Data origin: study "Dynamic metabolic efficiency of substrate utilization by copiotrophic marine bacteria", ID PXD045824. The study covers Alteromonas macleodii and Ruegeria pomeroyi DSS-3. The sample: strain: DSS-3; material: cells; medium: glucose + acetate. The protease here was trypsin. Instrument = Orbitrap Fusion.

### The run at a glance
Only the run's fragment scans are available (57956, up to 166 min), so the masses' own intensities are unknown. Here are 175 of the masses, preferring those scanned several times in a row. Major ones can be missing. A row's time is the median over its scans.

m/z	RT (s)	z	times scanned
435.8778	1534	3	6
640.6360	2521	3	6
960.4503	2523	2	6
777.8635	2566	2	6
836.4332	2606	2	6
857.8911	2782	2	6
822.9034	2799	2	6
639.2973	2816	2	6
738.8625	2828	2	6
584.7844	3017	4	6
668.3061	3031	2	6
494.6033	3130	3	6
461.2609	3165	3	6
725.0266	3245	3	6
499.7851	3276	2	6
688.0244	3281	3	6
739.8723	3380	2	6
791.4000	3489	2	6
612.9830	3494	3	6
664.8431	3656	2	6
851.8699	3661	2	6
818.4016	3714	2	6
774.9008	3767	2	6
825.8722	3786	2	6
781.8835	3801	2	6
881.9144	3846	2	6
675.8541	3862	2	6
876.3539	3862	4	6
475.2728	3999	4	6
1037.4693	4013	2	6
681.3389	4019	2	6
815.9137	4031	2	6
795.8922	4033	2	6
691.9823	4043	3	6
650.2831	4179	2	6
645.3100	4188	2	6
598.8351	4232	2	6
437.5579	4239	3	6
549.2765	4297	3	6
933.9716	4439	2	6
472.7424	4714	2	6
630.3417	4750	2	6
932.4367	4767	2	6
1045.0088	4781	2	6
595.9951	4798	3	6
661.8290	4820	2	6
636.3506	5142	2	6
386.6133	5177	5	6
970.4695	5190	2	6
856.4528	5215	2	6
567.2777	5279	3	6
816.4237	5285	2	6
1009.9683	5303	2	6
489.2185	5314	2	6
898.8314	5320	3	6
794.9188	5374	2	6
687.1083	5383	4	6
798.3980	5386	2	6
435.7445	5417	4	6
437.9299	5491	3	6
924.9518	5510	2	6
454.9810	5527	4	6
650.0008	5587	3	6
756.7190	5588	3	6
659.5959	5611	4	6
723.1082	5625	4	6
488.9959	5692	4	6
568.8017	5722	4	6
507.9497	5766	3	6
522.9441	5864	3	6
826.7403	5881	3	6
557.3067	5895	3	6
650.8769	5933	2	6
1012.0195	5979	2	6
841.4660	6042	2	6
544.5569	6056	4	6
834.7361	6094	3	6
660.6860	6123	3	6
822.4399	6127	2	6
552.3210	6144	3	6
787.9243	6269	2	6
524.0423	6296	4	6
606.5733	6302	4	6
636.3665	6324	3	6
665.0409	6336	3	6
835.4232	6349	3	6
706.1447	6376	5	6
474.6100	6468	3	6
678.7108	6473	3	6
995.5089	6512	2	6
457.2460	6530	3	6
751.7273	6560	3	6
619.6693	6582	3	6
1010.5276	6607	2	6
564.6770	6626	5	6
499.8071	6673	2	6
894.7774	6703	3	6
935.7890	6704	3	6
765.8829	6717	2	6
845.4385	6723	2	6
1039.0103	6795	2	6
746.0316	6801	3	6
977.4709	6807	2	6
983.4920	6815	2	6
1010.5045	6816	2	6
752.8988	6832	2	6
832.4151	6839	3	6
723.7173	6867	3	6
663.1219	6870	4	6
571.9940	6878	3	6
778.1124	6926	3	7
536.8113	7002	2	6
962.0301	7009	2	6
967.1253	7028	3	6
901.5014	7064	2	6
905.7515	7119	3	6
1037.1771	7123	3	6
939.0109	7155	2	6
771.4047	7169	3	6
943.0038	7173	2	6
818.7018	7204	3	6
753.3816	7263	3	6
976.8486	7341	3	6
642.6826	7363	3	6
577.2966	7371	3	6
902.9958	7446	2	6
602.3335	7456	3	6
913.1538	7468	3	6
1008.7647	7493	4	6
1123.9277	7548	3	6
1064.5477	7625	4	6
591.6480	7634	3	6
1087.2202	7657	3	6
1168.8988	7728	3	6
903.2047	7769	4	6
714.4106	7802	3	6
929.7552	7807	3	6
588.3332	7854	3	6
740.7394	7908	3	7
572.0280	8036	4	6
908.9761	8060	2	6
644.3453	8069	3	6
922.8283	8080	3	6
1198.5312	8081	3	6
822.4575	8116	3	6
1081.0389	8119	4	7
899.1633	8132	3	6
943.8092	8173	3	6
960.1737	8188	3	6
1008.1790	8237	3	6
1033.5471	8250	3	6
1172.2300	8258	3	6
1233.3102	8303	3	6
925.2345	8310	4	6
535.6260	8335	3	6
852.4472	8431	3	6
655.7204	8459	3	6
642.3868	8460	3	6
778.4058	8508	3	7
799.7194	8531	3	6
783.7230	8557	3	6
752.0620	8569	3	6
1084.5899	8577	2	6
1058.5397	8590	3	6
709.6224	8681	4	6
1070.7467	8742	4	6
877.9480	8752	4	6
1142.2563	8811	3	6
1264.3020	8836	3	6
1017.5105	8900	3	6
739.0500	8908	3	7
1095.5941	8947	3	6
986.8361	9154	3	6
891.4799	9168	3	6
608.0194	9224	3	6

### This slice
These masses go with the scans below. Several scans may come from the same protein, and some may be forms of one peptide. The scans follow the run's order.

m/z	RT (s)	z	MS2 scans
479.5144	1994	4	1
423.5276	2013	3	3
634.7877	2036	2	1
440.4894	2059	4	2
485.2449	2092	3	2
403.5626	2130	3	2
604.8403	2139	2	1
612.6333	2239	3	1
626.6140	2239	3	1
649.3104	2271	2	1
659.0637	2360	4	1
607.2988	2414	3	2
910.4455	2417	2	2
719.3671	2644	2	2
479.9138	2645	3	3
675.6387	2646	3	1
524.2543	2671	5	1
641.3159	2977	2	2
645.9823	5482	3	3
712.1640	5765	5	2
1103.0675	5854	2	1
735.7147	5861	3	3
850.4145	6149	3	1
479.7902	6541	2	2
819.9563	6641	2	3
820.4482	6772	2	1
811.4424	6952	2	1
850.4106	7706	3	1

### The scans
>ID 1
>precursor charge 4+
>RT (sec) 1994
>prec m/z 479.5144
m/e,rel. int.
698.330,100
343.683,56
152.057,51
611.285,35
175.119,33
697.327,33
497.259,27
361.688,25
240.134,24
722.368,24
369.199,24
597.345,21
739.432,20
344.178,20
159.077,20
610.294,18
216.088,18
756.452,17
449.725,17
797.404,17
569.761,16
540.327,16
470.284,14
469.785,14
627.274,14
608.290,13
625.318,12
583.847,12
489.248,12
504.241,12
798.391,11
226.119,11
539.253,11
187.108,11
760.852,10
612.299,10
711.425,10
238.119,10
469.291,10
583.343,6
Assignment: RLQAAAQKAPSAPQQGHR
Match confidence: firm
Fragment ions:
ion	m/z
y1	175.119
y3	369.199
y4	497.259
y5	625.318
y6	722.368
y6++	361.688
y9++	489.248
b4	469.291
b5	540.327
b7	739.432
b9++	469.785
b12++	597.345
y5-NH3	608.290
a7	711.425
b9++ M+1	470.284

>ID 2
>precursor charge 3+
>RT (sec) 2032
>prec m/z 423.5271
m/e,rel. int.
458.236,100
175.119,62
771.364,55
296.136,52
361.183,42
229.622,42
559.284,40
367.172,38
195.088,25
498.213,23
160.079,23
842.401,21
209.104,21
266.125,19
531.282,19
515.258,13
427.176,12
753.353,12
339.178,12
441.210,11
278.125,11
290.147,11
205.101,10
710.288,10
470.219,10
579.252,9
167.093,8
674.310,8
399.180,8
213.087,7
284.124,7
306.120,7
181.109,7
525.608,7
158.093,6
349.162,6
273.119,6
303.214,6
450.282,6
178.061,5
Assignment: MTGHAPDTPADR
Match confidence: firm
Fragment ions:
ion	m/z
y1	175.119
y2	290.147
y3	361.183
y4	458.236
y4++	229.622
y5	559.284
y6	674.310
y7	771.364
y8	842.401
b4	427.176
b5	498.213
b7	710.288
y1-NH3	158.093
y2-NH3	273.119
y4-NH3	441.210
y7-H2O	753.353
a2	205.101
a4	399.180
a5	470.219
int(GH-CO)	167.093
int(HA-CO)	181.109
int(GH)	195.088
int(HA)	209.104
int(PD)	213.087
int(GHA)	266.125
int(TGH-H2O)	278.125
int(APD)	284.124
int(TGH)	296.136
int(TGHA)	367.172

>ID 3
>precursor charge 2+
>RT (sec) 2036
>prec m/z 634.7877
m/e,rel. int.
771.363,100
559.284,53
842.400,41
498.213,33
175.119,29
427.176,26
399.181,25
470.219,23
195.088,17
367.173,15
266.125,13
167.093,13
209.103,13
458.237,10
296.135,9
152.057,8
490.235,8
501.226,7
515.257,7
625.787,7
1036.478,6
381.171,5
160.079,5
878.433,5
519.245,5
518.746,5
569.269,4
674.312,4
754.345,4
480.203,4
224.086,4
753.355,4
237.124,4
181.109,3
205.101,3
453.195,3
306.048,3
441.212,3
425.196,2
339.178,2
Same neutral mass as scan 2, at another charge and at about the same time. Recurring here: scan 2's b4, b5, y1, y4, y5, y6, y7 and y8.
Assignment: MTGHAPDTPADR
Match confidence: firm
Fragment ions:
ion	m/z
y1	175.119
y4	458.237
y5	559.284
y6	674.312
y7	771.363
y8	842.400
y9++	490.235
y10	1036.478
y10++	518.746
y11++	569.269
b4	427.176
b5	498.213
y4-NH3	441.212
y7-H2O	753.355
y7-NH3	754.345
b5-H2O	480.203
a2	205.101
a4	399.181
a5	470.219
p-H2O++	625.787
int(GH-CO)	167.093
int(HA-CO)	181.109
int(GH)	195.088
int(HA)	209.103
int(GHA)	266.125
int(TGH)	296.135
int(TGHA)	367.173
y10++ M+1	519.245

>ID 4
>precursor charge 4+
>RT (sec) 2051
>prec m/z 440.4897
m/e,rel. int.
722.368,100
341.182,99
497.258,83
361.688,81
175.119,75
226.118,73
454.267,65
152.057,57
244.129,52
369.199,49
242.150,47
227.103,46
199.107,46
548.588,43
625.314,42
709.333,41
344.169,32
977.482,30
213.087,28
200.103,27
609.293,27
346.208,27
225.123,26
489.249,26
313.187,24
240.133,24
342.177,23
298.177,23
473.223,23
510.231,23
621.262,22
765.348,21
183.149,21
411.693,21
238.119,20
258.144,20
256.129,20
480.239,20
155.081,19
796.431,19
Against scan 1, this peptide measures about 156.10 Da lighter. The peaks in common include that scan's y1, y3, y4, y5, y6, y6++ and y9++. Moved by the same mass: that scan's b4 to 313.187 (b3 here).
Assignment: LQAAAQKAPSAPQQGHR
Match confidence: firm
Fragment ions:
ion	m/z
y1	175.119
y3	369.199
y4	497.258
y5	625.314
y6	722.368
y6++	361.688
y9	977.482
y9++	489.249
b2	242.150
b3	313.187
b2-NH3	225.123
int(APS-H2O)	238.119
int(APS)	256.129
int(QAAA)	342.177

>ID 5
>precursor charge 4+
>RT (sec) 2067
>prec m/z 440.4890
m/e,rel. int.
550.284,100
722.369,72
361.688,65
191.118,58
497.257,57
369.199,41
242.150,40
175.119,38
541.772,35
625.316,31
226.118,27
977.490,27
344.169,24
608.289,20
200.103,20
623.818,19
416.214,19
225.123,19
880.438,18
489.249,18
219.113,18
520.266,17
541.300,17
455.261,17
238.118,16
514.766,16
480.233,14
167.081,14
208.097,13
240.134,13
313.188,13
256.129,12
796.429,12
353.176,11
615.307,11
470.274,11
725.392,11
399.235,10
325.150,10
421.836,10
Same precursor as scan 4 and at about the same time. Shared peaks include that scan's y1, y3, y4, y5, y6, y6++, y9 and y9++.
Assignment: LQAAAQKAPSAPQQGHR
Match confidence: firm
Fragment ions:
ion	m/z
y1	175.119
y3	369.199
y4	497.257
y5	625.316
y6	722.369
y6++	361.688
y8	880.438
y9	977.490
y9++	489.249
b2	242.150
b3	313.188
b5	455.261
y4-NH3	480.233
y5-NH3	608.289
y6-NH3++	353.176
b2-NH3	225.123
int(QA)	200.103
int(PQ)	226.118
int(APS-H2O)	238.118
int(APS)	256.129
int(AAQK)	399.235

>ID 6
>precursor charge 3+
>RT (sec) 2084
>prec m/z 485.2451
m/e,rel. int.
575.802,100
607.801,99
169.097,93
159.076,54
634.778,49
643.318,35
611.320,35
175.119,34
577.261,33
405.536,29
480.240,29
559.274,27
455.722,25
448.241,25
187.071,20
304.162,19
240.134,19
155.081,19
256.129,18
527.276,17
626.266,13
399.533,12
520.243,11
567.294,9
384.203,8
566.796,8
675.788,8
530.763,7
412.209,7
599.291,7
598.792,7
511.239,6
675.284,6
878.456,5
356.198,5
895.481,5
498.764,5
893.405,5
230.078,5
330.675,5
Assignment: APAPGTPSPEAM[+15.9949]RR
Match confidence: good
Fragment ions:
ion	m/z
y1	175.119
y8++	480.240
y9++	530.763
y10++	559.274
y11++	607.801
y11+++	405.536
y12++	643.318
b2	169.097
b3	240.134
y8-CH4SO++	448.241
y9-CH4SO++	498.764
y10-CH4SO++	527.276
y11-CH4SO++	575.802
y11-H2O++	598.792
y11-NH3++	599.291
y12-CH4SO++	611.320
int(PGT)	256.129

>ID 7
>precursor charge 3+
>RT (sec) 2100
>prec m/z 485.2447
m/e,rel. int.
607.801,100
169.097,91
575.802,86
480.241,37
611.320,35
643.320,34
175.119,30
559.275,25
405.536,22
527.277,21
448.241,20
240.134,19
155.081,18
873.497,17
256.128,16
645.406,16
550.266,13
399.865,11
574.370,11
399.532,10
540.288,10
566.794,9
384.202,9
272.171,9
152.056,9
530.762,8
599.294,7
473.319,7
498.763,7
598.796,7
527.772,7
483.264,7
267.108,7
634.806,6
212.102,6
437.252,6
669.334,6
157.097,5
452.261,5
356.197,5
The same precursor as scan 6 and at about the same time. Recurring here: that scan's b3, y1, y8++, y9++, y10++, y11++, y11+++ and y12++.
Assignment: APAPGTPSPEAM[+15.9949]RR
Match confidence: good
Fragment ions:
ion	m/z
y1	175.119
y8++	480.241
y9++	530.762
y10++	559.275
y11++	607.801
y11+++	405.536
y12++	643.320
b2	169.097
b3	240.134
y8-CH4SO++	448.241
y9-CH4SO++	498.763
y10-CH4SO++	527.277
y10-H2O++	550.266
y11-CH4SO++	575.802
y11-H2O++	598.796
y12-CH4SO++	611.320
y12-NH3++	634.806
int(PG)	155.081
int(PGT)	256.128
y11-H2O++ M+1	599.294

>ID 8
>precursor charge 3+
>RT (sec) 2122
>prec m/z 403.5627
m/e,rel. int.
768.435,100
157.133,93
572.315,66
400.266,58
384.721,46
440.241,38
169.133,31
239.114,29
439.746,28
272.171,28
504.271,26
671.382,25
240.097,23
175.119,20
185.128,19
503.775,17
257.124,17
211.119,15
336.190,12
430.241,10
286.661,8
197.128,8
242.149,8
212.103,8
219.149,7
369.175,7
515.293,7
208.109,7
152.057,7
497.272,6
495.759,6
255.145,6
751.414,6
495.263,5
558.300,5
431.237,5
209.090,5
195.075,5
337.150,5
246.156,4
Assignment: ALQQPVGDKPR
Match confidence: firm
Fragment ions:
ion	m/z
y1	175.119
y2	272.171
y3	400.266
y4	515.293
y5	572.315
y5++	286.661
y6	671.382
y7	768.435
y7++	384.721
b2	185.128
y2-NH3	255.145
y7-NH3	751.414
y8-H2O++	439.746
y8-NH3++	440.241
y9-H2O++	503.775
y9-NH3++	504.271
a2	157.133
int(PV-CO)	169.133
int(PV)	197.128
int(LQ)	242.149
int(QQ)	257.124
int(PVGD)	369.175
int(PVGDK)	497.272

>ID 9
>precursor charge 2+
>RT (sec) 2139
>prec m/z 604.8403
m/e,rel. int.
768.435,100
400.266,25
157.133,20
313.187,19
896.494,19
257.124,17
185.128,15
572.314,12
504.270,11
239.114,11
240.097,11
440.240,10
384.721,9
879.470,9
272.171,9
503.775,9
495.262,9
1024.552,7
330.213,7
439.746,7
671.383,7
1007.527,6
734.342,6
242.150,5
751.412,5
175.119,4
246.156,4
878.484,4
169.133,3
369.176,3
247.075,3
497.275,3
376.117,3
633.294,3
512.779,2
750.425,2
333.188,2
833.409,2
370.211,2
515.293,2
Same neutral mass as scan 8, in a different charge state and at about the same time. The peaks in common include that scan's y1, y2, y3, y4, y5, y6, y7 and y7++.
Assignment: ALQQPVGDKPR
Match confidence: firm
Fragment ions:
ion	m/z
y1	175.119
y2	272.171
y3	400.266
y4	515.293
y5	572.314
y6	671.383
y7	768.435
y7++	384.721
y8	896.494
y9	1024.552
y9++	512.779
b2	185.128
b3	313.187
y7-H2O	750.425
y7-NH3	751.412
y8-H2O	878.484
y8-NH3	879.470
y8-H2O++	439.746
y8-NH3++	440.240
y9-NH3	1007.527
y9-H2O++	503.775
y9-NH3++	504.270
a2	157.133
int(LQ)	242.150
int(QQ)	257.124
int(PVGD)	369.176
int(LQQ)	370.211
int(PVGDK)	497.275
Likely also present: MDEVTGQDGTR [z=2] - b2 247.075, y3 333.188, b3 376.117, y6 633.294, y7 734.342, y8 833.409

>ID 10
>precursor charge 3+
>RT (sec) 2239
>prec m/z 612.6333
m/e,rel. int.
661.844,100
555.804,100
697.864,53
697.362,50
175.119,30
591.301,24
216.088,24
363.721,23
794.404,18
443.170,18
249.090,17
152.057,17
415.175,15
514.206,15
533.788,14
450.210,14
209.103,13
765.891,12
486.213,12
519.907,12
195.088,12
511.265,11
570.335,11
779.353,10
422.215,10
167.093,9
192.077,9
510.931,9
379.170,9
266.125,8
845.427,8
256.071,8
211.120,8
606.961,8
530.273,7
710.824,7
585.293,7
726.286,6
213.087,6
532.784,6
Assignment: M[+15.9949]TGHAPDTPADRGPAVAR
Match confidence: firm
Fragment ions:
ion	m/z
y1	175.119
y6	570.335
y7++	363.721
y11++	555.804
y13++	661.844
y14++	697.362
y15++	765.891
y15+++	510.931
y16++	794.404
b2	249.090
b4	443.170
b5	514.206
b7	726.286
b4-CH4SO	379.170
b4-H2O++	213.087
b5-CH4SO	450.210
a4	415.175
a5	486.213
p-CH4SO+++	591.301
p-NH3+++	606.961
int(GH-CO)	167.093
int(GH)	195.088
int(HA)	209.103
int(GHA)	266.125
y15+++ M+1	511.265
y14++ M+1	697.864

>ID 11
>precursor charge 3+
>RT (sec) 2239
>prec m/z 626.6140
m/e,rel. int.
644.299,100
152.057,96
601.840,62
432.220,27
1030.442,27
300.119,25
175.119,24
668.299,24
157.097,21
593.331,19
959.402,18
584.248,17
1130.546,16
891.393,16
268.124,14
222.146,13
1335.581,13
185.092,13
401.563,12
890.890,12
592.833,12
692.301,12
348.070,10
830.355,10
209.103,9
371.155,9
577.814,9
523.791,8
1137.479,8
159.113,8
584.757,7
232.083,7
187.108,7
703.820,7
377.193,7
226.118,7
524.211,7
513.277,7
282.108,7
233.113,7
Assignment: PSDATAPAHAEADPDQER
Match confidence: firm
Fragment ions:
ion	m/z
y1	175.119
y3	432.220
y5	644.299
y7	830.355
y8	959.402
y9	1030.442
y10++	584.248
y12	1335.581
y12++	668.299
y13++	703.820
y17++	890.890
b2	185.092
b3	300.119
b4	371.155
b3-H2O	282.108
a2	157.097
int(AH)	209.103
int(APAH)	377.193
y17++ M+1	891.393

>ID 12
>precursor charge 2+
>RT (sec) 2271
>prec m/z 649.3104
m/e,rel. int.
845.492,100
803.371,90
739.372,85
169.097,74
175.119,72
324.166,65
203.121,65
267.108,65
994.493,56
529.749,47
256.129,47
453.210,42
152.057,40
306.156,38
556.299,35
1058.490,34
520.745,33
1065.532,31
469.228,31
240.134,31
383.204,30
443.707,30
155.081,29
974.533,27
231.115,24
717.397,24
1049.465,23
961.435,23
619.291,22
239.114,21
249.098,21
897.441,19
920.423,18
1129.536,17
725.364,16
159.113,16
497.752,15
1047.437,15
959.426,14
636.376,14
Against scan 7, this peptide measures about 156.11 Da lighter. Recurring here: that scan's b2, b3 and y1. Shifted by that mass, divided by the ion's charge: that scan's y11++ to 529.749 (y10++ here).
Assignment: APAPGTPSPEAM[+15.9949]R
Match confidence: good
Fragment ions:
ion	m/z
y1	175.119
y5	619.291
y7	803.371
y9	961.435
y10	1058.490
y10++	529.749
y11	1129.536
b2	169.097
b3	240.134
y7-CH4SO	739.372
y8-H2O++	443.707
y9-CH4SO	897.441
y10-CH4SO	994.493
y10-CH4SO++	497.752
y10-H2O++	520.745
y11-CH4SO	1065.532
int(PGT)	256.129

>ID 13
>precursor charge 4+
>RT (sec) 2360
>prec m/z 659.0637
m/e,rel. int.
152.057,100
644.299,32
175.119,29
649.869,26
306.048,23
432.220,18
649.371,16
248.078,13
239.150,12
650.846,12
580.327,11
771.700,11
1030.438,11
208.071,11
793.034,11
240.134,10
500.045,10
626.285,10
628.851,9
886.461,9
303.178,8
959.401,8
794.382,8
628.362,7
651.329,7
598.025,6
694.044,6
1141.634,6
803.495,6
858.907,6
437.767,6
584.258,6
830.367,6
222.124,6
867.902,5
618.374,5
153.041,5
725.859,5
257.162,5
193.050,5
Compared with scan 11, this peptide measures about 755.41 Da heavier. Shared peaks include that scan's y1, y3, y5, y7, y8, y9 and y10++.
Assignment: KQPVM[+15.9949]RPSDATAPAHAEADPDQER
Match confidence: good
Fragment ions:
ion	m/z
y1	175.119
y3	432.220
y5	644.299
y7	830.367
y8	959.401
y9	1030.438
y10++	584.258
y22+++	793.034
b2	257.162
y5-H2O	626.285
b2-H2O	239.150
b2-NH3	240.134

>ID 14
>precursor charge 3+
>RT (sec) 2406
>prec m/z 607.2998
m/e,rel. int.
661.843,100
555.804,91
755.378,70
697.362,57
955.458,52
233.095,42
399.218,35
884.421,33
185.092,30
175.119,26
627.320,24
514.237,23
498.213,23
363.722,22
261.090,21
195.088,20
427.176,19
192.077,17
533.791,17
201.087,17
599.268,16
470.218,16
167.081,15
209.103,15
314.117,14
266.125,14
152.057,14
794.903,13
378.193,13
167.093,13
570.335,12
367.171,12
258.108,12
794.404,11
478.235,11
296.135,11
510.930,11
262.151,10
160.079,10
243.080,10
Relative to scan 10, the neutral mass is about 16.00 Da lighter. Recurring here: scan 10's y1, y6, y7++, y11++, y13++, y14++, y15+++ and y16++. Shifted by that mass: scan 10's b2 to 233.095, b4 to 427.176, b5 to 498.213.
Assignment: MTGHAPDTPADRGPAVAR
Match confidence: good
Fragment ions:
ion	m/z
y1	175.119
y6	570.335
y7++	363.722
y11++	555.804
y13++	661.843
y14++	697.362
y15+++	510.930
y16++	794.404
b2	233.095
b4	427.176
b5	498.213
a5	470.218
int(GH-CO)	167.093
int(GH)	195.088
int(HA)	209.103
int(GHA)	266.125
int(TGH)	296.135
int(TGHA)	367.171
y16++ M+1	794.903
Likely also present: EMAEGALDHSR [z=2] - b2 261.090, y2 262.151, y4 514.237, y5 627.320, y7 755.378, y8 884.421, y9 955.458

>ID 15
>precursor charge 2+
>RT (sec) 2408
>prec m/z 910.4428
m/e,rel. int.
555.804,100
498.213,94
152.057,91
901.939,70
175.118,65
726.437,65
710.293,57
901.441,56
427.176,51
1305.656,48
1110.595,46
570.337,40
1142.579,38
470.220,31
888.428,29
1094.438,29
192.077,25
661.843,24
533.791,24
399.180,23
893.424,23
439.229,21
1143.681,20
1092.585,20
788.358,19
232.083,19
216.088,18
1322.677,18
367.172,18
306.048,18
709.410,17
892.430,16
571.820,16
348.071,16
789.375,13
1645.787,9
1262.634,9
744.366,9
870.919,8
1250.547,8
Same neutral mass as scan 14, in a different charge state and at about the same time. Shared peaks include that scan's b4, b5, y1, y6, y11++ and y13++.
Assignment: MTGHAPDTPADRGPAVAR
Match confidence: good
Fragment ions:
ion	m/z
y1	175.118
y6	570.337
y7	726.437
y11	1110.595
y11++	555.804
y13	1322.677
y13++	661.843
b4	427.176
b5	498.213
b7	710.293
b12	1250.547
b17	1645.787
y7-NH3	709.410
y11-H2O	1092.585
y13-NH3	1305.656
a4	399.180
a5	470.220
p-H2O++	901.441
p-NH3++	901.939
int(TGHA)	367.172

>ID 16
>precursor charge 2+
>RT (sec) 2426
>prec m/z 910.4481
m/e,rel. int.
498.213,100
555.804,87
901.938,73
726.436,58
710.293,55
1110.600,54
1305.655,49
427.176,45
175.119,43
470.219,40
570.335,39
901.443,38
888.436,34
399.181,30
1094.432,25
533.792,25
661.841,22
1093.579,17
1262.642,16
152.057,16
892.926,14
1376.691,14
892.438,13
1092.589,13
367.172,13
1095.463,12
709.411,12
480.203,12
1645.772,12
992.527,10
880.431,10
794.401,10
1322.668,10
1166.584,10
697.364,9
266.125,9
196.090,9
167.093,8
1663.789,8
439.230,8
The same neutral mass as scan 14, at another charge and at about the same time. The peaks in common include that scan's b4, b5, y1, y6, y11++, y13++, y14++ and y16++.
Assignment: MTGHAPDTPADRGPAVAR
Match confidence: good
Fragment ions:
ion	m/z
y1	175.119
y6	570.335
y7	726.436
y11	1110.600
y11++	555.804
y13	1322.668
y13++	661.841
y14++	697.364
y16++	794.401
b4	427.176
b5	498.213
b7	710.293
b17	1645.772
y7-NH3	709.411
y10-NH3	992.527
y11-H2O	1092.589
y11-NH3	1093.579
y13-NH3	1305.655
y14-NH3	1376.691
b5-H2O	480.203
a4	399.181
a5	470.219
p-H2O++	901.443
p-NH3++	901.938
int(GHA)	266.125
int(TGHA)	367.172

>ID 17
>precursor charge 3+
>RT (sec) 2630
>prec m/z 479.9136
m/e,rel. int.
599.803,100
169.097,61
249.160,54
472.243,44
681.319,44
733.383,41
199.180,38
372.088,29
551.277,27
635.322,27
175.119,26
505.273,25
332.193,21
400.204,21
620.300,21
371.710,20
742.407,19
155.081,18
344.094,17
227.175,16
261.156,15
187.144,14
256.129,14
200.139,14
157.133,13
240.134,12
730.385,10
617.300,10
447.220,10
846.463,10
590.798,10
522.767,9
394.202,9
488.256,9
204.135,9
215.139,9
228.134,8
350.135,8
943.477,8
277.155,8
Against scan 7, the neutral mass is about 15.99 Da lighter. The peaks in common include scan 7's b2, b3 and y1. Moved by the same mass, divided by the ion's charge: that scan's y8++ to 472.243, y9++ to 522.767, y10++ to 551.277, y11++ to 599.803, y11+++ to 400.204.
Assignment: APAPGTPSPEAMRR
Match confidence: good
Fragment ions:
ion	m/z
y1	175.119
y8	943.477
y8++	472.243
y9++	522.767
y10++	551.277
y11++	599.803
y11+++	400.204
y12++	635.322
b2	169.097
b3	240.134
y11-H2O++	590.798
int(PGT)	256.129
Likely also present: YIAYDAGGK [z=2] - y2 204.135, y3 261.156, b2 277.155, y4 332.193, y5 447.220, y7 681.319

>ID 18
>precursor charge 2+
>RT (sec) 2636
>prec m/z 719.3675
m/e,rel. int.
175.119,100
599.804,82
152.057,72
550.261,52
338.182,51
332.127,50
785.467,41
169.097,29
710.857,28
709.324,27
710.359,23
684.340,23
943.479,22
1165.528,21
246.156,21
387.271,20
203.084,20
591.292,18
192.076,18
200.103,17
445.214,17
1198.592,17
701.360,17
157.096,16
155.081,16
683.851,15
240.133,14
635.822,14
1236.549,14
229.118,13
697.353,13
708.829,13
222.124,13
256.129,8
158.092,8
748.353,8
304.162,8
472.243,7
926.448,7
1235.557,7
Same neutral mass as scan 17, in a different charge state and at about the same time. Recurring here: that scan's b2, b3, y1, y8, y8++ and y11++.
Assignment: APAPGTPSPEAMRR
Match confidence: good
Fragment ions:
ion	m/z
y1	175.119
y8	943.479
y8++	472.243
y11	1198.592
y11++	599.804
y13++	683.851
b2	169.097
b3	240.133
y1-NH3	158.092
y8-NH3	926.448
y11-NH3++	591.292
b3-H2O	222.124
p-H2O++	710.359
p-NH3++	710.857
int(PGT)	256.129
int(EAM)	332.127

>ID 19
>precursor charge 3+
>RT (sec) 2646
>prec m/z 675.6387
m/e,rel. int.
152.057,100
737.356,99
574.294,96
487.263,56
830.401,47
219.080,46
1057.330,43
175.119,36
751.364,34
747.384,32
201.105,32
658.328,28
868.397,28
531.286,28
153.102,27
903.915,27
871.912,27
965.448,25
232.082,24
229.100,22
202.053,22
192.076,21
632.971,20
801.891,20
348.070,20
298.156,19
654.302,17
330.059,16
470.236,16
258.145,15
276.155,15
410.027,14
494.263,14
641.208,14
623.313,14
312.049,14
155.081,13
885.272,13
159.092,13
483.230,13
Assignment: AM[+15.9949]M[+15.9949]GTGEAAGEDRAVQAAEK
Match confidence: good
Fragment ions:
ion	m/z
y2	276.155
y9++	494.263
y13++	658.328
y15++	751.364
y16++	801.891
y17++	830.401
y18++	903.915
b2	219.080
y2-H2O	258.145
y4-NH3++	201.105
y18-CH4SO++	871.912
b2-CH4SO	155.081
p-CH4SO+++	654.302

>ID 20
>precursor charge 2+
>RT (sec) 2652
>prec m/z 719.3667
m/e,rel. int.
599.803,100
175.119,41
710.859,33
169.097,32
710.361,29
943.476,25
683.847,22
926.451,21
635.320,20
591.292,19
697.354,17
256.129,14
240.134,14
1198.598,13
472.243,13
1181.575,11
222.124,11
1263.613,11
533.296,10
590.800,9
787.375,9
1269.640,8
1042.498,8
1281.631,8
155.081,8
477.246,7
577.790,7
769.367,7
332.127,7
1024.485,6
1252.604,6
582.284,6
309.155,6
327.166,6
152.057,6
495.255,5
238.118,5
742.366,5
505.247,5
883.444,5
The same neutral mass as scan 17, in a different charge state and at about the same time. Shared peaks include that scan's b2, b3, y1, y8, y8++, y11++ and y12++.
Assignment: APAPGTPSPEAMRR
Match confidence: good
Fragment ions:
ion	m/z
y1	175.119
y4	533.296
y8	943.476
y8++	472.243
y11	1198.598
y11++	599.803
y12	1269.640
y12++	635.320
y13++	683.847
b2	169.097
b3	240.134
b6	495.255
b13	1263.613
y6-NH3	742.366
y8-NH3	926.451
y11-NH3	1181.575
y11-H2O++	590.800
y11-NH3++	591.292
y12-NH3	1252.604
b3-H2O	222.124
b6-H2O	477.246
p-H2O++	710.361
p-NH3++	710.859
int(PG)	155.081
int(PGT-H2O)	238.118
int(PGT)	256.129
int(APGT)	327.166
int(EAM)	332.127

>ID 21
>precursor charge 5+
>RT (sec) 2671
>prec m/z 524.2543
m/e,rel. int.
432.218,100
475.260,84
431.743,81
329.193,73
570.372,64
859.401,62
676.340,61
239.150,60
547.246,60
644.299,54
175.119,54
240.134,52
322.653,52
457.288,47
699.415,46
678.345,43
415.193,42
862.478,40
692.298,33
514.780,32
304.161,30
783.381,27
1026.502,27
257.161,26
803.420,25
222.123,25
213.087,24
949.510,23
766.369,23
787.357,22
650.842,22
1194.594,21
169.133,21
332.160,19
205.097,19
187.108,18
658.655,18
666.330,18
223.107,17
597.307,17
Against scan 13, this peptide measures about 15.99 Da lighter. Shared peaks include that scan's b2, y1, y3 and y5.
Assignment: KQPVMRPSDATAPAHAEADPDQER
Match confidence: good
Fragment ions:
ion	m/z
y1	175.119
y2	304.161
y3	432.218
y4	547.246
y5	644.299
y5++	322.653
b2	257.161
b19+++	658.655
y3-NH3	415.193
b2-H2O	239.150
b2-NH3	240.134
b11-NH3	1194.594
b11-H2O++	597.307
Likely also present: VSYELKPGR [z=2] - b2 187.108, y3 329.193, y4 457.288, y5 570.372, y6 699.415, y7 862.478, y8 949.510

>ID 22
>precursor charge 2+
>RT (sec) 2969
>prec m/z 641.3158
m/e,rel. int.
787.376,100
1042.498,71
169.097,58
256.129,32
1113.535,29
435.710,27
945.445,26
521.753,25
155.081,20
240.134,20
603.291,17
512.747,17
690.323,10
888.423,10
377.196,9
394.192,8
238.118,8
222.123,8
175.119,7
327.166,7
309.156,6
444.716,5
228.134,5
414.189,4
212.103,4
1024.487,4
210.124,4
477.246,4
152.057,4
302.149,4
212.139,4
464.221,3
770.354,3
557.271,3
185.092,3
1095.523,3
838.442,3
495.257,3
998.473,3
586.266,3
Compared with scan 12, this peptide measures about 15.99 Da lighter. The peaks in common include scan 12's b2, b3 and y1. Moved by the same mass, divided by the ion's charge: that scan's y5 to 603.291, y7 to 787.376, y9 to 945.445, y10 to 1042.498, y10++ to 521.753.
Assignment: APAPGTPSPEAMR
Match confidence: firm
Fragment ions:
ion	m/z
y1	175.119
y3	377.196
y5	603.291
y6	690.323
y7	787.376
y7++	394.192
y8	888.423
y8++	444.716
y9	945.445
y10	1042.498
y10++	521.753
y11	1113.535
y11++	557.271
b2	169.097
b3	240.134
b6	495.257
y5-NH3	586.266
y7-NH3	770.354
y8-H2O++	435.710
y9-H2O++	464.221
y10-H2O	1024.487
y10-H2O++	512.747
y11-H2O	1095.523
b3-H2O	222.123
b6-H2O	477.246
a3	212.139
int(PG)	155.081
int(PS)	185.092
int(PGT-H2O)	238.118
int(PGT)	256.129
int(APGT)	327.166

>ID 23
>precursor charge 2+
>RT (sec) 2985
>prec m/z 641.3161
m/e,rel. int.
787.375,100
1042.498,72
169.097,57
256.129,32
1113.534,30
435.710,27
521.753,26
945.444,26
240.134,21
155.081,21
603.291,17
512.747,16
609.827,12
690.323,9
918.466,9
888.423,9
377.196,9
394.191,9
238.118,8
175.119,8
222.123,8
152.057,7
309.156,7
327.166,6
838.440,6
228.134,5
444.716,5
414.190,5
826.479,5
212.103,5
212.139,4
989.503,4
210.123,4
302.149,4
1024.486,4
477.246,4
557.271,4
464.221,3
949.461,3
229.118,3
Same precursor as scan 22 and at about the same time. Shared peaks include that scan's y7++, y8, y8++, y9, y10, y10++, y11 and y11++.
Assignment: APAPGTPSPEAMR
Match confidence: firm
Fragment ions:
ion	m/z
y1	175.119
y3	377.196
y5	603.291
y6	690.323
y7	787.375
y7++	394.191
y8	888.423
y8++	444.716
y9	945.444
y10	1042.498
y10++	521.753
y11	1113.534
y11++	557.271
b2	169.097
b3	240.134
y8-H2O++	435.710
y9-H2O++	464.221
y10-H2O	1024.486
y10-H2O++	512.747
b3-H2O	222.123
b6-H2O	477.246
a3	212.139
int(PG)	155.081
int(PGT-H2O)	238.118
int(PGT)	256.129
int(APGT)	327.166

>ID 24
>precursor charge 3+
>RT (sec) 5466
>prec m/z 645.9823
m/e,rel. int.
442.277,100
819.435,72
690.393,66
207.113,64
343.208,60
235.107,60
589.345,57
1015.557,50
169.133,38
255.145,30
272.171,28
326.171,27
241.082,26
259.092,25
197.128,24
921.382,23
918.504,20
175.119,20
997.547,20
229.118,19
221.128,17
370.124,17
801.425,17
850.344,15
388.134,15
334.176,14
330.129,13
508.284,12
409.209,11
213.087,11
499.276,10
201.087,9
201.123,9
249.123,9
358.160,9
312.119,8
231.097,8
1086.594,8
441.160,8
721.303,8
Assignment: AYVEEEEAPVETFVAPR
Match confidence: firm
Fragment ions:
ion	m/z
y1	175.119
y2	272.171
y3	343.208
y4	442.277
y5	589.345
y6	690.393
y7	819.435
y8	918.504
y9	1015.557
y9++	508.284
y10	1086.594
b2	235.107
b3	334.176
b6	721.303
b7	850.344
b8	921.382
y2-NH3	255.145
y7-H2O	801.425
y9-H2O	997.547
y9-H2O++	499.276
a2	207.113
int(PV-CO)	169.133
int(PV)	197.128
int(EA)	201.087
int(VE-CO)	201.123
int(ET-H2O)	213.087
int(TF-CO)	221.128
int(VE)	229.118
int(ET)	231.097
int(EE-H2O)	241.082
int(TF)	249.123
int(EE)	259.092
int(EEA-H2O)	312.119
int(PVE)	326.171
int(EEA)	330.129
int(VEE)	358.160
int(EEE-H2O)	370.124
int(EEE)	388.134

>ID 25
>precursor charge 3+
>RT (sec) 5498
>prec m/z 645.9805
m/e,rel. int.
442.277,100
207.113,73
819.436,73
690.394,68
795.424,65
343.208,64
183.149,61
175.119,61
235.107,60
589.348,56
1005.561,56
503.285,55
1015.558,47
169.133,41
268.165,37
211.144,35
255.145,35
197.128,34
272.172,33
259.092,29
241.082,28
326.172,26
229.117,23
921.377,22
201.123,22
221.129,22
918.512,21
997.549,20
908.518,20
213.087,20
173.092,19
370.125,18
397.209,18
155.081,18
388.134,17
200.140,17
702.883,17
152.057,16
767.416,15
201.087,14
Same precursor as scan 24. Recurring here: that scan's y2, y3, y4, y5, y6, y7, y8 and y9.
Assignment: AYVEEEEAPVETFVAPR
Match confidence: firm
Fragment ions:
ion	m/z
y1	175.119
y2	272.172
y3	343.208
y4	442.277
y5	589.348
y6	690.394
y7	819.436
y8	918.512
y9	1015.558
b2	235.107
b8	921.377
y2-NH3	255.145
y9-H2O	997.549
a2	207.113
int(PV-CO)	169.133
int(EA-CO)	173.092
int(PV)	197.128
int(EA)	201.087
int(VE-CO)	201.123
int(VE)	229.117
int(EE-H2O)	241.082
int(EE)	259.092
int(APV)	268.165
int(PVE)	326.172
int(EEE-H2O)	370.125
int(EEE)	388.134
int(EAPV)	397.209

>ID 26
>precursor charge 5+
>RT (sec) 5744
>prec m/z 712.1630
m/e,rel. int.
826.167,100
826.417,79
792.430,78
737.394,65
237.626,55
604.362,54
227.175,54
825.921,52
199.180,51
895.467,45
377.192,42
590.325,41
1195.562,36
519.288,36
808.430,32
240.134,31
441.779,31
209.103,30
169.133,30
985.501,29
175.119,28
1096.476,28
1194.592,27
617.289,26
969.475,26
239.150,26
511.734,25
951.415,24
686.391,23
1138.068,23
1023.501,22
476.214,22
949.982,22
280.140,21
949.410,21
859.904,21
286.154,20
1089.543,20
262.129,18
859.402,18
Assignment: KQPVMRPSDATAPAHAEADPDQERIEIPAFLR
Match confidence: tentative
Fragment ions:
ion	m/z
y1	175.119
y11++	686.391
y13++	792.430
y16++	949.982
y17++	985.501
y19++	1089.543
y20++	1138.068
b2-H2O	239.150
b2-NH3	240.134
b11-NH3	1194.592
int(AHA)	280.140
int(APAH)	377.192

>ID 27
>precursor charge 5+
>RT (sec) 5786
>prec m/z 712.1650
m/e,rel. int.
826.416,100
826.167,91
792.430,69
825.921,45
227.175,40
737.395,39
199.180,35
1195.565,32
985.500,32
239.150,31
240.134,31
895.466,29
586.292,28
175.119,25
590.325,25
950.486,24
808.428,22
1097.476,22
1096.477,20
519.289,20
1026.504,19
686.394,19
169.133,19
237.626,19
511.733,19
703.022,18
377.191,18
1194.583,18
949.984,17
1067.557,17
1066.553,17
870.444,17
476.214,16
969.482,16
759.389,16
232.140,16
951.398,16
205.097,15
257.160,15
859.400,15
Compared with scan 21, this peptide measures about 939.55 Da heavier. Shared peaks include scan 21's b2 and y1. Moved by the same mass, divided by the ion's charge: that scan's y5++ to 792.430 (y13++ here).
Assignment: KQPVMRPSDATAPAHAEADPDQERIEIPAFLR
Match confidence: tentative
Fragment ions:
ion	m/z
y1	175.119
y11++	686.394
y13++	792.430
y16++	949.984
y17++	985.500
y18+++	703.022
b2	257.160
b2-H2O	239.150
b2-NH3	240.134
b11-NH3	1194.583
int(APAH)	377.191
y16++ M+1	950.486

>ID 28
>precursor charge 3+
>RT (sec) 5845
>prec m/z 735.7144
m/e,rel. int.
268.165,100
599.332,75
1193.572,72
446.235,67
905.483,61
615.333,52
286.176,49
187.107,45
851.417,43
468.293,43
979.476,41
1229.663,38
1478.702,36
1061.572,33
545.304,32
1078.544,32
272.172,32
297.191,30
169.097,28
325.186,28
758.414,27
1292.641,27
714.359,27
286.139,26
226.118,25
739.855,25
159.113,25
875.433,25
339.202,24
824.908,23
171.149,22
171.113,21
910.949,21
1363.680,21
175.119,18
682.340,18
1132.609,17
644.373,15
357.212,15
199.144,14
Assignment: VSVVATGIDAVDVQHDMPVPR
Match confidence: firm
Fragment ions:
ion	m/z
y1	175.119
y2	272.172
y4	468.293
y5	599.332
y6	714.359
y7	851.417
y8	979.476
y9	1078.544
y10	1193.572
y11	1292.641
y12	1363.680
y12++	682.340
y13	1478.702
y13++	739.855
y15++	824.908
y16++	875.433
y17++	910.949
b2	187.107
b3	286.176
b2-H2O	169.097
b3-H2O	268.165
a2	159.113
int(VA)	171.113
int(VV-CO)	171.149
int(VV)	199.144
int(GID)	286.139
int(SVVA)	357.212
Likely also present: AGIPAGVFNVVPSSR [z=2] - b4 339.202, y4 446.235, y5 545.304, y6 644.373, y7 758.414, y8 905.483, y10 1061.572, y11 1132.609, y12 1229.663

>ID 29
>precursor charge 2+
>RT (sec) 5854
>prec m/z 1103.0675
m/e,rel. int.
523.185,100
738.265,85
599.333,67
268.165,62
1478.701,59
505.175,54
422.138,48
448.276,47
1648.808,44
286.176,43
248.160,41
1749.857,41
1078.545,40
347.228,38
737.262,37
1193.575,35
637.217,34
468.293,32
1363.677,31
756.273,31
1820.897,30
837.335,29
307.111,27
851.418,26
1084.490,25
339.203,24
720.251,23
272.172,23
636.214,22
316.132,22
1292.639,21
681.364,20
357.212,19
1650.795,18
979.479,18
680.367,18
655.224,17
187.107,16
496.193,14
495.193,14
The same neutral mass as scan 28, in a different charge state and at about the same time. Shared peaks include scan 28's y5, y7, y8, y9, y10, y11, y12 and y13.
Assignment: VSVVATGIDAVDVQHDMPVPR
Match confidence: firm
Fragment ions:
ion	m/z
y2	272.172
y4	468.293
y5	599.333
y7	851.418
y8	979.479
y9	1078.545
y10	1193.575
y11	1292.639
y12	1363.677
y13	1478.701
y15	1648.808
y16	1749.857
y17	1820.897
b2	187.107
b3	286.176
b3-H2O	268.165
int(SVVA)	357.212

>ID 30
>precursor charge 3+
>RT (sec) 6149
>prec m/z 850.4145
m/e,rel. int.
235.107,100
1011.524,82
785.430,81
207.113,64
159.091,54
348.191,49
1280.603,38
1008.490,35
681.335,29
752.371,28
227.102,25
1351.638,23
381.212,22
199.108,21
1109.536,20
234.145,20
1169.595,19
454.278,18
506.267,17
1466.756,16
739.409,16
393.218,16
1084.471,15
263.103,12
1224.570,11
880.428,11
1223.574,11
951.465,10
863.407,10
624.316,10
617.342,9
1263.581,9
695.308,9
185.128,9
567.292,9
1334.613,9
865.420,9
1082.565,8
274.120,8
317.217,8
Assignment: EKVDPDANIIVGSTLDTSMEGAMR
Match confidence: tentative
Fragment ions: -
Likely also present: SFLAGNTGAQAGGWFSK [z=2] - y2 234.145, b2 235.107, b3 348.191, y3 381.212, y4 567.292, y5 624.316, y6 681.335, y7 752.371, y8 880.428, y9 951.465, y10 1008.490, y11 1109.536, y12 1223.574, y13 1280.603, y14 1351.638

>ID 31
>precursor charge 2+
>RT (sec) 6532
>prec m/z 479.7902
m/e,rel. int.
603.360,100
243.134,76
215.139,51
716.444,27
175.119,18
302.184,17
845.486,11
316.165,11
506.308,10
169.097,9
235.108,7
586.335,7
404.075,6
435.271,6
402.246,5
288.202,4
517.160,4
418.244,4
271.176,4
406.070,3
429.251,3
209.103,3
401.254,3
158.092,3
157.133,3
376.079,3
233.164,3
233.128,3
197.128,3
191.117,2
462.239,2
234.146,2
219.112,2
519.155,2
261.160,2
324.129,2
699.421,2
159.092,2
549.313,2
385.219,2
Assignment: IEIPAFLR
Match confidence: firm
Fragment ions:
ion	m/z
y1	175.119
y2	288.202
y3	435.271
y4	506.308
y5	603.360
y5++	302.184
y6	716.444
y7	845.486
b2	243.134
y1-NH3	158.092
y2-NH3	271.176
y3-NH3	418.244
y5-NH3	586.335
y6-NH3	699.421
a2	215.139
int(PA)	169.097
int(AF-CO)	191.117
int(AF)	219.112
int(FL-CO)	233.164
int(FL)	261.160
int(PAF)	316.165
int(IPAF)	429.251

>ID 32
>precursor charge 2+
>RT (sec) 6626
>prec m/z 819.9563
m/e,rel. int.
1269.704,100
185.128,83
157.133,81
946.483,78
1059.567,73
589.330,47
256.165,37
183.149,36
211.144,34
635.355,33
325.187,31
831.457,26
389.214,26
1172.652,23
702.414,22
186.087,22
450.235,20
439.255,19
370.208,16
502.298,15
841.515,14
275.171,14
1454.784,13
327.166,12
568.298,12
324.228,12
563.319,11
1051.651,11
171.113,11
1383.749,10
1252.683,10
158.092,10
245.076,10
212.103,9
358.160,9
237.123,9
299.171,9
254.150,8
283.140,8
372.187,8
Assignment: AIANPLLDEISLNGAK
Match confidence: firm
Fragment ions:
ion	m/z
y3	275.171
y4	389.214
y5	502.298
y6	589.330
y7	702.414
y8	831.457
y9	946.483
y10	1059.567
y11	1172.652
y12	1269.704
y12++	635.355
y13	1383.749
y14	1454.784
b2	185.128
b3	256.165
b4	370.208
y4-NH3	372.187
y12-NH3	1252.683
b5-NH3	450.235
b6-NH3	563.319
a2	157.133
int(AN-CO)	158.092
int(PL-CO)	183.149
int(AN)	186.087
int(PL)	211.144
int(NP)	212.103
int(DE)	245.076
int(ANP)	283.140
int(IAN)	299.171
int(PLL)	324.228
int(NPL)	325.187
int(LDE)	358.160
int(PLLD)	439.255
int(PLLDE)	568.298

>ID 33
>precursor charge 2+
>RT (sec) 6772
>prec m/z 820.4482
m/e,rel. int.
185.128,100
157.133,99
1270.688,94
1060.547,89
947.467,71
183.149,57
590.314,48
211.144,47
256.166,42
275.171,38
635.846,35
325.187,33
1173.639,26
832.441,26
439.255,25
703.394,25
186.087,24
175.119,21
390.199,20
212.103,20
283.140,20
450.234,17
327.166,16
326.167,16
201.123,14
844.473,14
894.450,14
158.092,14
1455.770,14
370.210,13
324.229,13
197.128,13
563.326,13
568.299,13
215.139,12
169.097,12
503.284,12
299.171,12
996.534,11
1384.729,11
Against scan 32, the neutral mass is about 0.98 Da heavier. Recurring here: scan 32's b2, b3, b4 and y3. Shifted by that mass: scan 32's y4 to 390.199, y5 to 503.284, y6 to 590.314, y7 to 703.394, y8 to 832.441.
Assignment: AIANPLLDEISLN[+0.9840]GAK
Match confidence: firm
Fragment ions:
ion	m/z
y3	275.171
y4	390.199
y5	503.284
y6	590.314
y7	703.394
y8	832.441
y9	947.467
y10	1060.547
y11	1173.639
y12	1270.688
y12++	635.846
y13	1384.729
y14	1455.770
b2	185.128
b3	256.166
b4	370.210
y2-NH3	201.123
b5-NH3	450.234
a2	157.133
int(AN-CO)	158.092
int(PL-CO)	183.149
int(AN)	186.087
int(PL)	211.144
int(NP)	212.103
int(ANP)	283.140
int(IAN)	299.171
int(PLL)	324.229
int(NPL)	325.187
int(PLLD)	439.255
int(PLLDE)	568.299

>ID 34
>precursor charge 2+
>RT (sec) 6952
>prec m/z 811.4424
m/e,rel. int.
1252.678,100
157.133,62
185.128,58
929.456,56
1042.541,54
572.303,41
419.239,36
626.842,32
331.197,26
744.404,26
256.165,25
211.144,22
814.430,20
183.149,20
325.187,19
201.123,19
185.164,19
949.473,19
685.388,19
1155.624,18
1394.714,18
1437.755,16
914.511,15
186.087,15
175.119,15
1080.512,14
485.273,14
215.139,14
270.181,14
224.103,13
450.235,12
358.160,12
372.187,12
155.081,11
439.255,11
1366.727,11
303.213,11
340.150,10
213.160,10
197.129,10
Relative to scan 32, the neutral mass is about 17.03 Da lighter. Recurring here: that scan's b2 and b3. Shifted by that mass: that scan's y4 to 372.187, y5 to 485.273, y6 to 572.303, y7 to 685.388, y8 to 814.430.
Assignment: AIANPLLDEISLN[-17.0265]GAK
Match confidence: fair
Fragment ions:
ion	m/z
y4	372.187
y5	485.273
y6	572.303
y7	685.388
y8	814.430
y9	929.456
y10	1042.541
y11	1155.624
y12	1252.678
y12++	626.842
y13	1366.727
y14	1437.755
b2	185.128
b3	256.165
y2-NH3	201.123
b5-NH3	450.235
a2	157.133
int(PL-CO)	183.149
int(AN)	186.087
int(PL)	211.144
int(NPL)	325.187
int(LDE-H2O)	340.150
int(LDE)	358.160
int(PLLD)	439.255

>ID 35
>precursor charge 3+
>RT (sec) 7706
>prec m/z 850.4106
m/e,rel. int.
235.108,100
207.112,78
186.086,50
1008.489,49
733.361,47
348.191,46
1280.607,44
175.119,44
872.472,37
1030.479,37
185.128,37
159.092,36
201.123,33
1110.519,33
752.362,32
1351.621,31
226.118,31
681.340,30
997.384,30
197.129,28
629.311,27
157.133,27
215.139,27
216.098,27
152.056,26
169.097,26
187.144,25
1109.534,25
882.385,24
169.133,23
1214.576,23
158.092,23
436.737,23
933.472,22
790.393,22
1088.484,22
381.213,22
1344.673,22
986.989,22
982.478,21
Assignment: EKVDPDANIIVGSTLDTSMEGAMR
Match confidence: tentative
Fragment ions:
ion	m/z
y1	175.119
y8	882.385
y18++	933.472
b9	982.478
y1-NH3	158.092
y20-H2O++	1030.479
y21-NH3++	1088.484

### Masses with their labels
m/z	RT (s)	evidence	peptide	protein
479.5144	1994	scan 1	RLQAAAQKAPSAPQQGHR	ftsZ
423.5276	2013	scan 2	MTGHAPDTPADR	ftsZ
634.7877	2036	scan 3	MTGHAPDTPADR	ftsZ
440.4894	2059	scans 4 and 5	LQAAAQKAPSAPQQGHR	ftsZ
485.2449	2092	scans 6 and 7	APAPGTPSPEAM[+15.9949]RR	ftsZ
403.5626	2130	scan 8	ALQQPVGDKPR	ftsZ
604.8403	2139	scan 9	ALQQPVGDKPR	ftsZ
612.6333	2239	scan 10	M[+15.9949]TGHAPDTPADRGPAVAR	ftsZ
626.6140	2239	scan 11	PSDATAPAHAEADPDQER	ftsZ
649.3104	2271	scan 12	APAPGTPSPEAM[+15.9949]R	ftsZ
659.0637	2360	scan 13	KQPVM[+15.9949]RPSDATAPAHAEADPDQER	ftsZ
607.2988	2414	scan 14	MTGHAPDTPADRGPAVAR	ftsZ
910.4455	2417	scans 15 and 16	MTGHAPDTPADRGPAVAR	ftsZ
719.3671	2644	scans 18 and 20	APAPGTPSPEAMRR	ftsZ
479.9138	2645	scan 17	APAPGTPSPEAMRR	ftsZ
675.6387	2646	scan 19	AM[+15.9949]M[+15.9949]GTGEAAGEDRAVQAAEK	ftsZ
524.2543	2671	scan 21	KQPVMRPSDATAPAHAEADPDQER	ftsZ
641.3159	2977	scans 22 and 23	APAPGTPSPEAMR	ftsZ
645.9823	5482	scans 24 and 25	AYVEEEEAPVETFVAPR	ftsZ
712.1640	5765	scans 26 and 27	KQPVMRPSDATAPAHAEADPDQERIEIPAFLR (uncertain)	ftsZ, if the peptide is right
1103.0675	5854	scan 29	VSVVATGIDAVDVQHDMPVPR	ftsZ
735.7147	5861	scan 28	VSVVATGIDAVDVQHDMPVPR	ftsZ
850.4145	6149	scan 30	EKVDPDANIIVGSTLDTSMEGAMR (only a guess)	ftsZ, if the peptide is right
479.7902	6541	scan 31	IEIPAFLR	ftsZ
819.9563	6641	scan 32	AIANPLLDEISLNGAK	ftsZ
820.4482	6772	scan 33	AIANPLLDEISLN[+0.9840]GAK	ftsZ
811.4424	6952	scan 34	AIANPLLDEISLN[-17.0265]GAK (uncertain)	ftsZ, if the peptide is right
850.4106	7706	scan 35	EKVDPDANIIVGSTLDTSMEGAMR (uncertain)	ftsZ, if the peptide is right

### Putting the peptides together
- Scans 1, 2, 3, 4, 5, 6, 7, 8, 9, 10, 11, 12, 13, 14, 15, 16, 17, 18, 19, 20, 21, 22, 23, 24, 25, 28, 29, 31, 32 and 33: 14 peptides of Cell division protein FtsZ (ftsZ, Q5LU54). These scans cover residues 227-262, 312-332, 421-479 and 489-538 of its 542 residues. Scans 26, 27, 30, 34 and 35 may belong here too.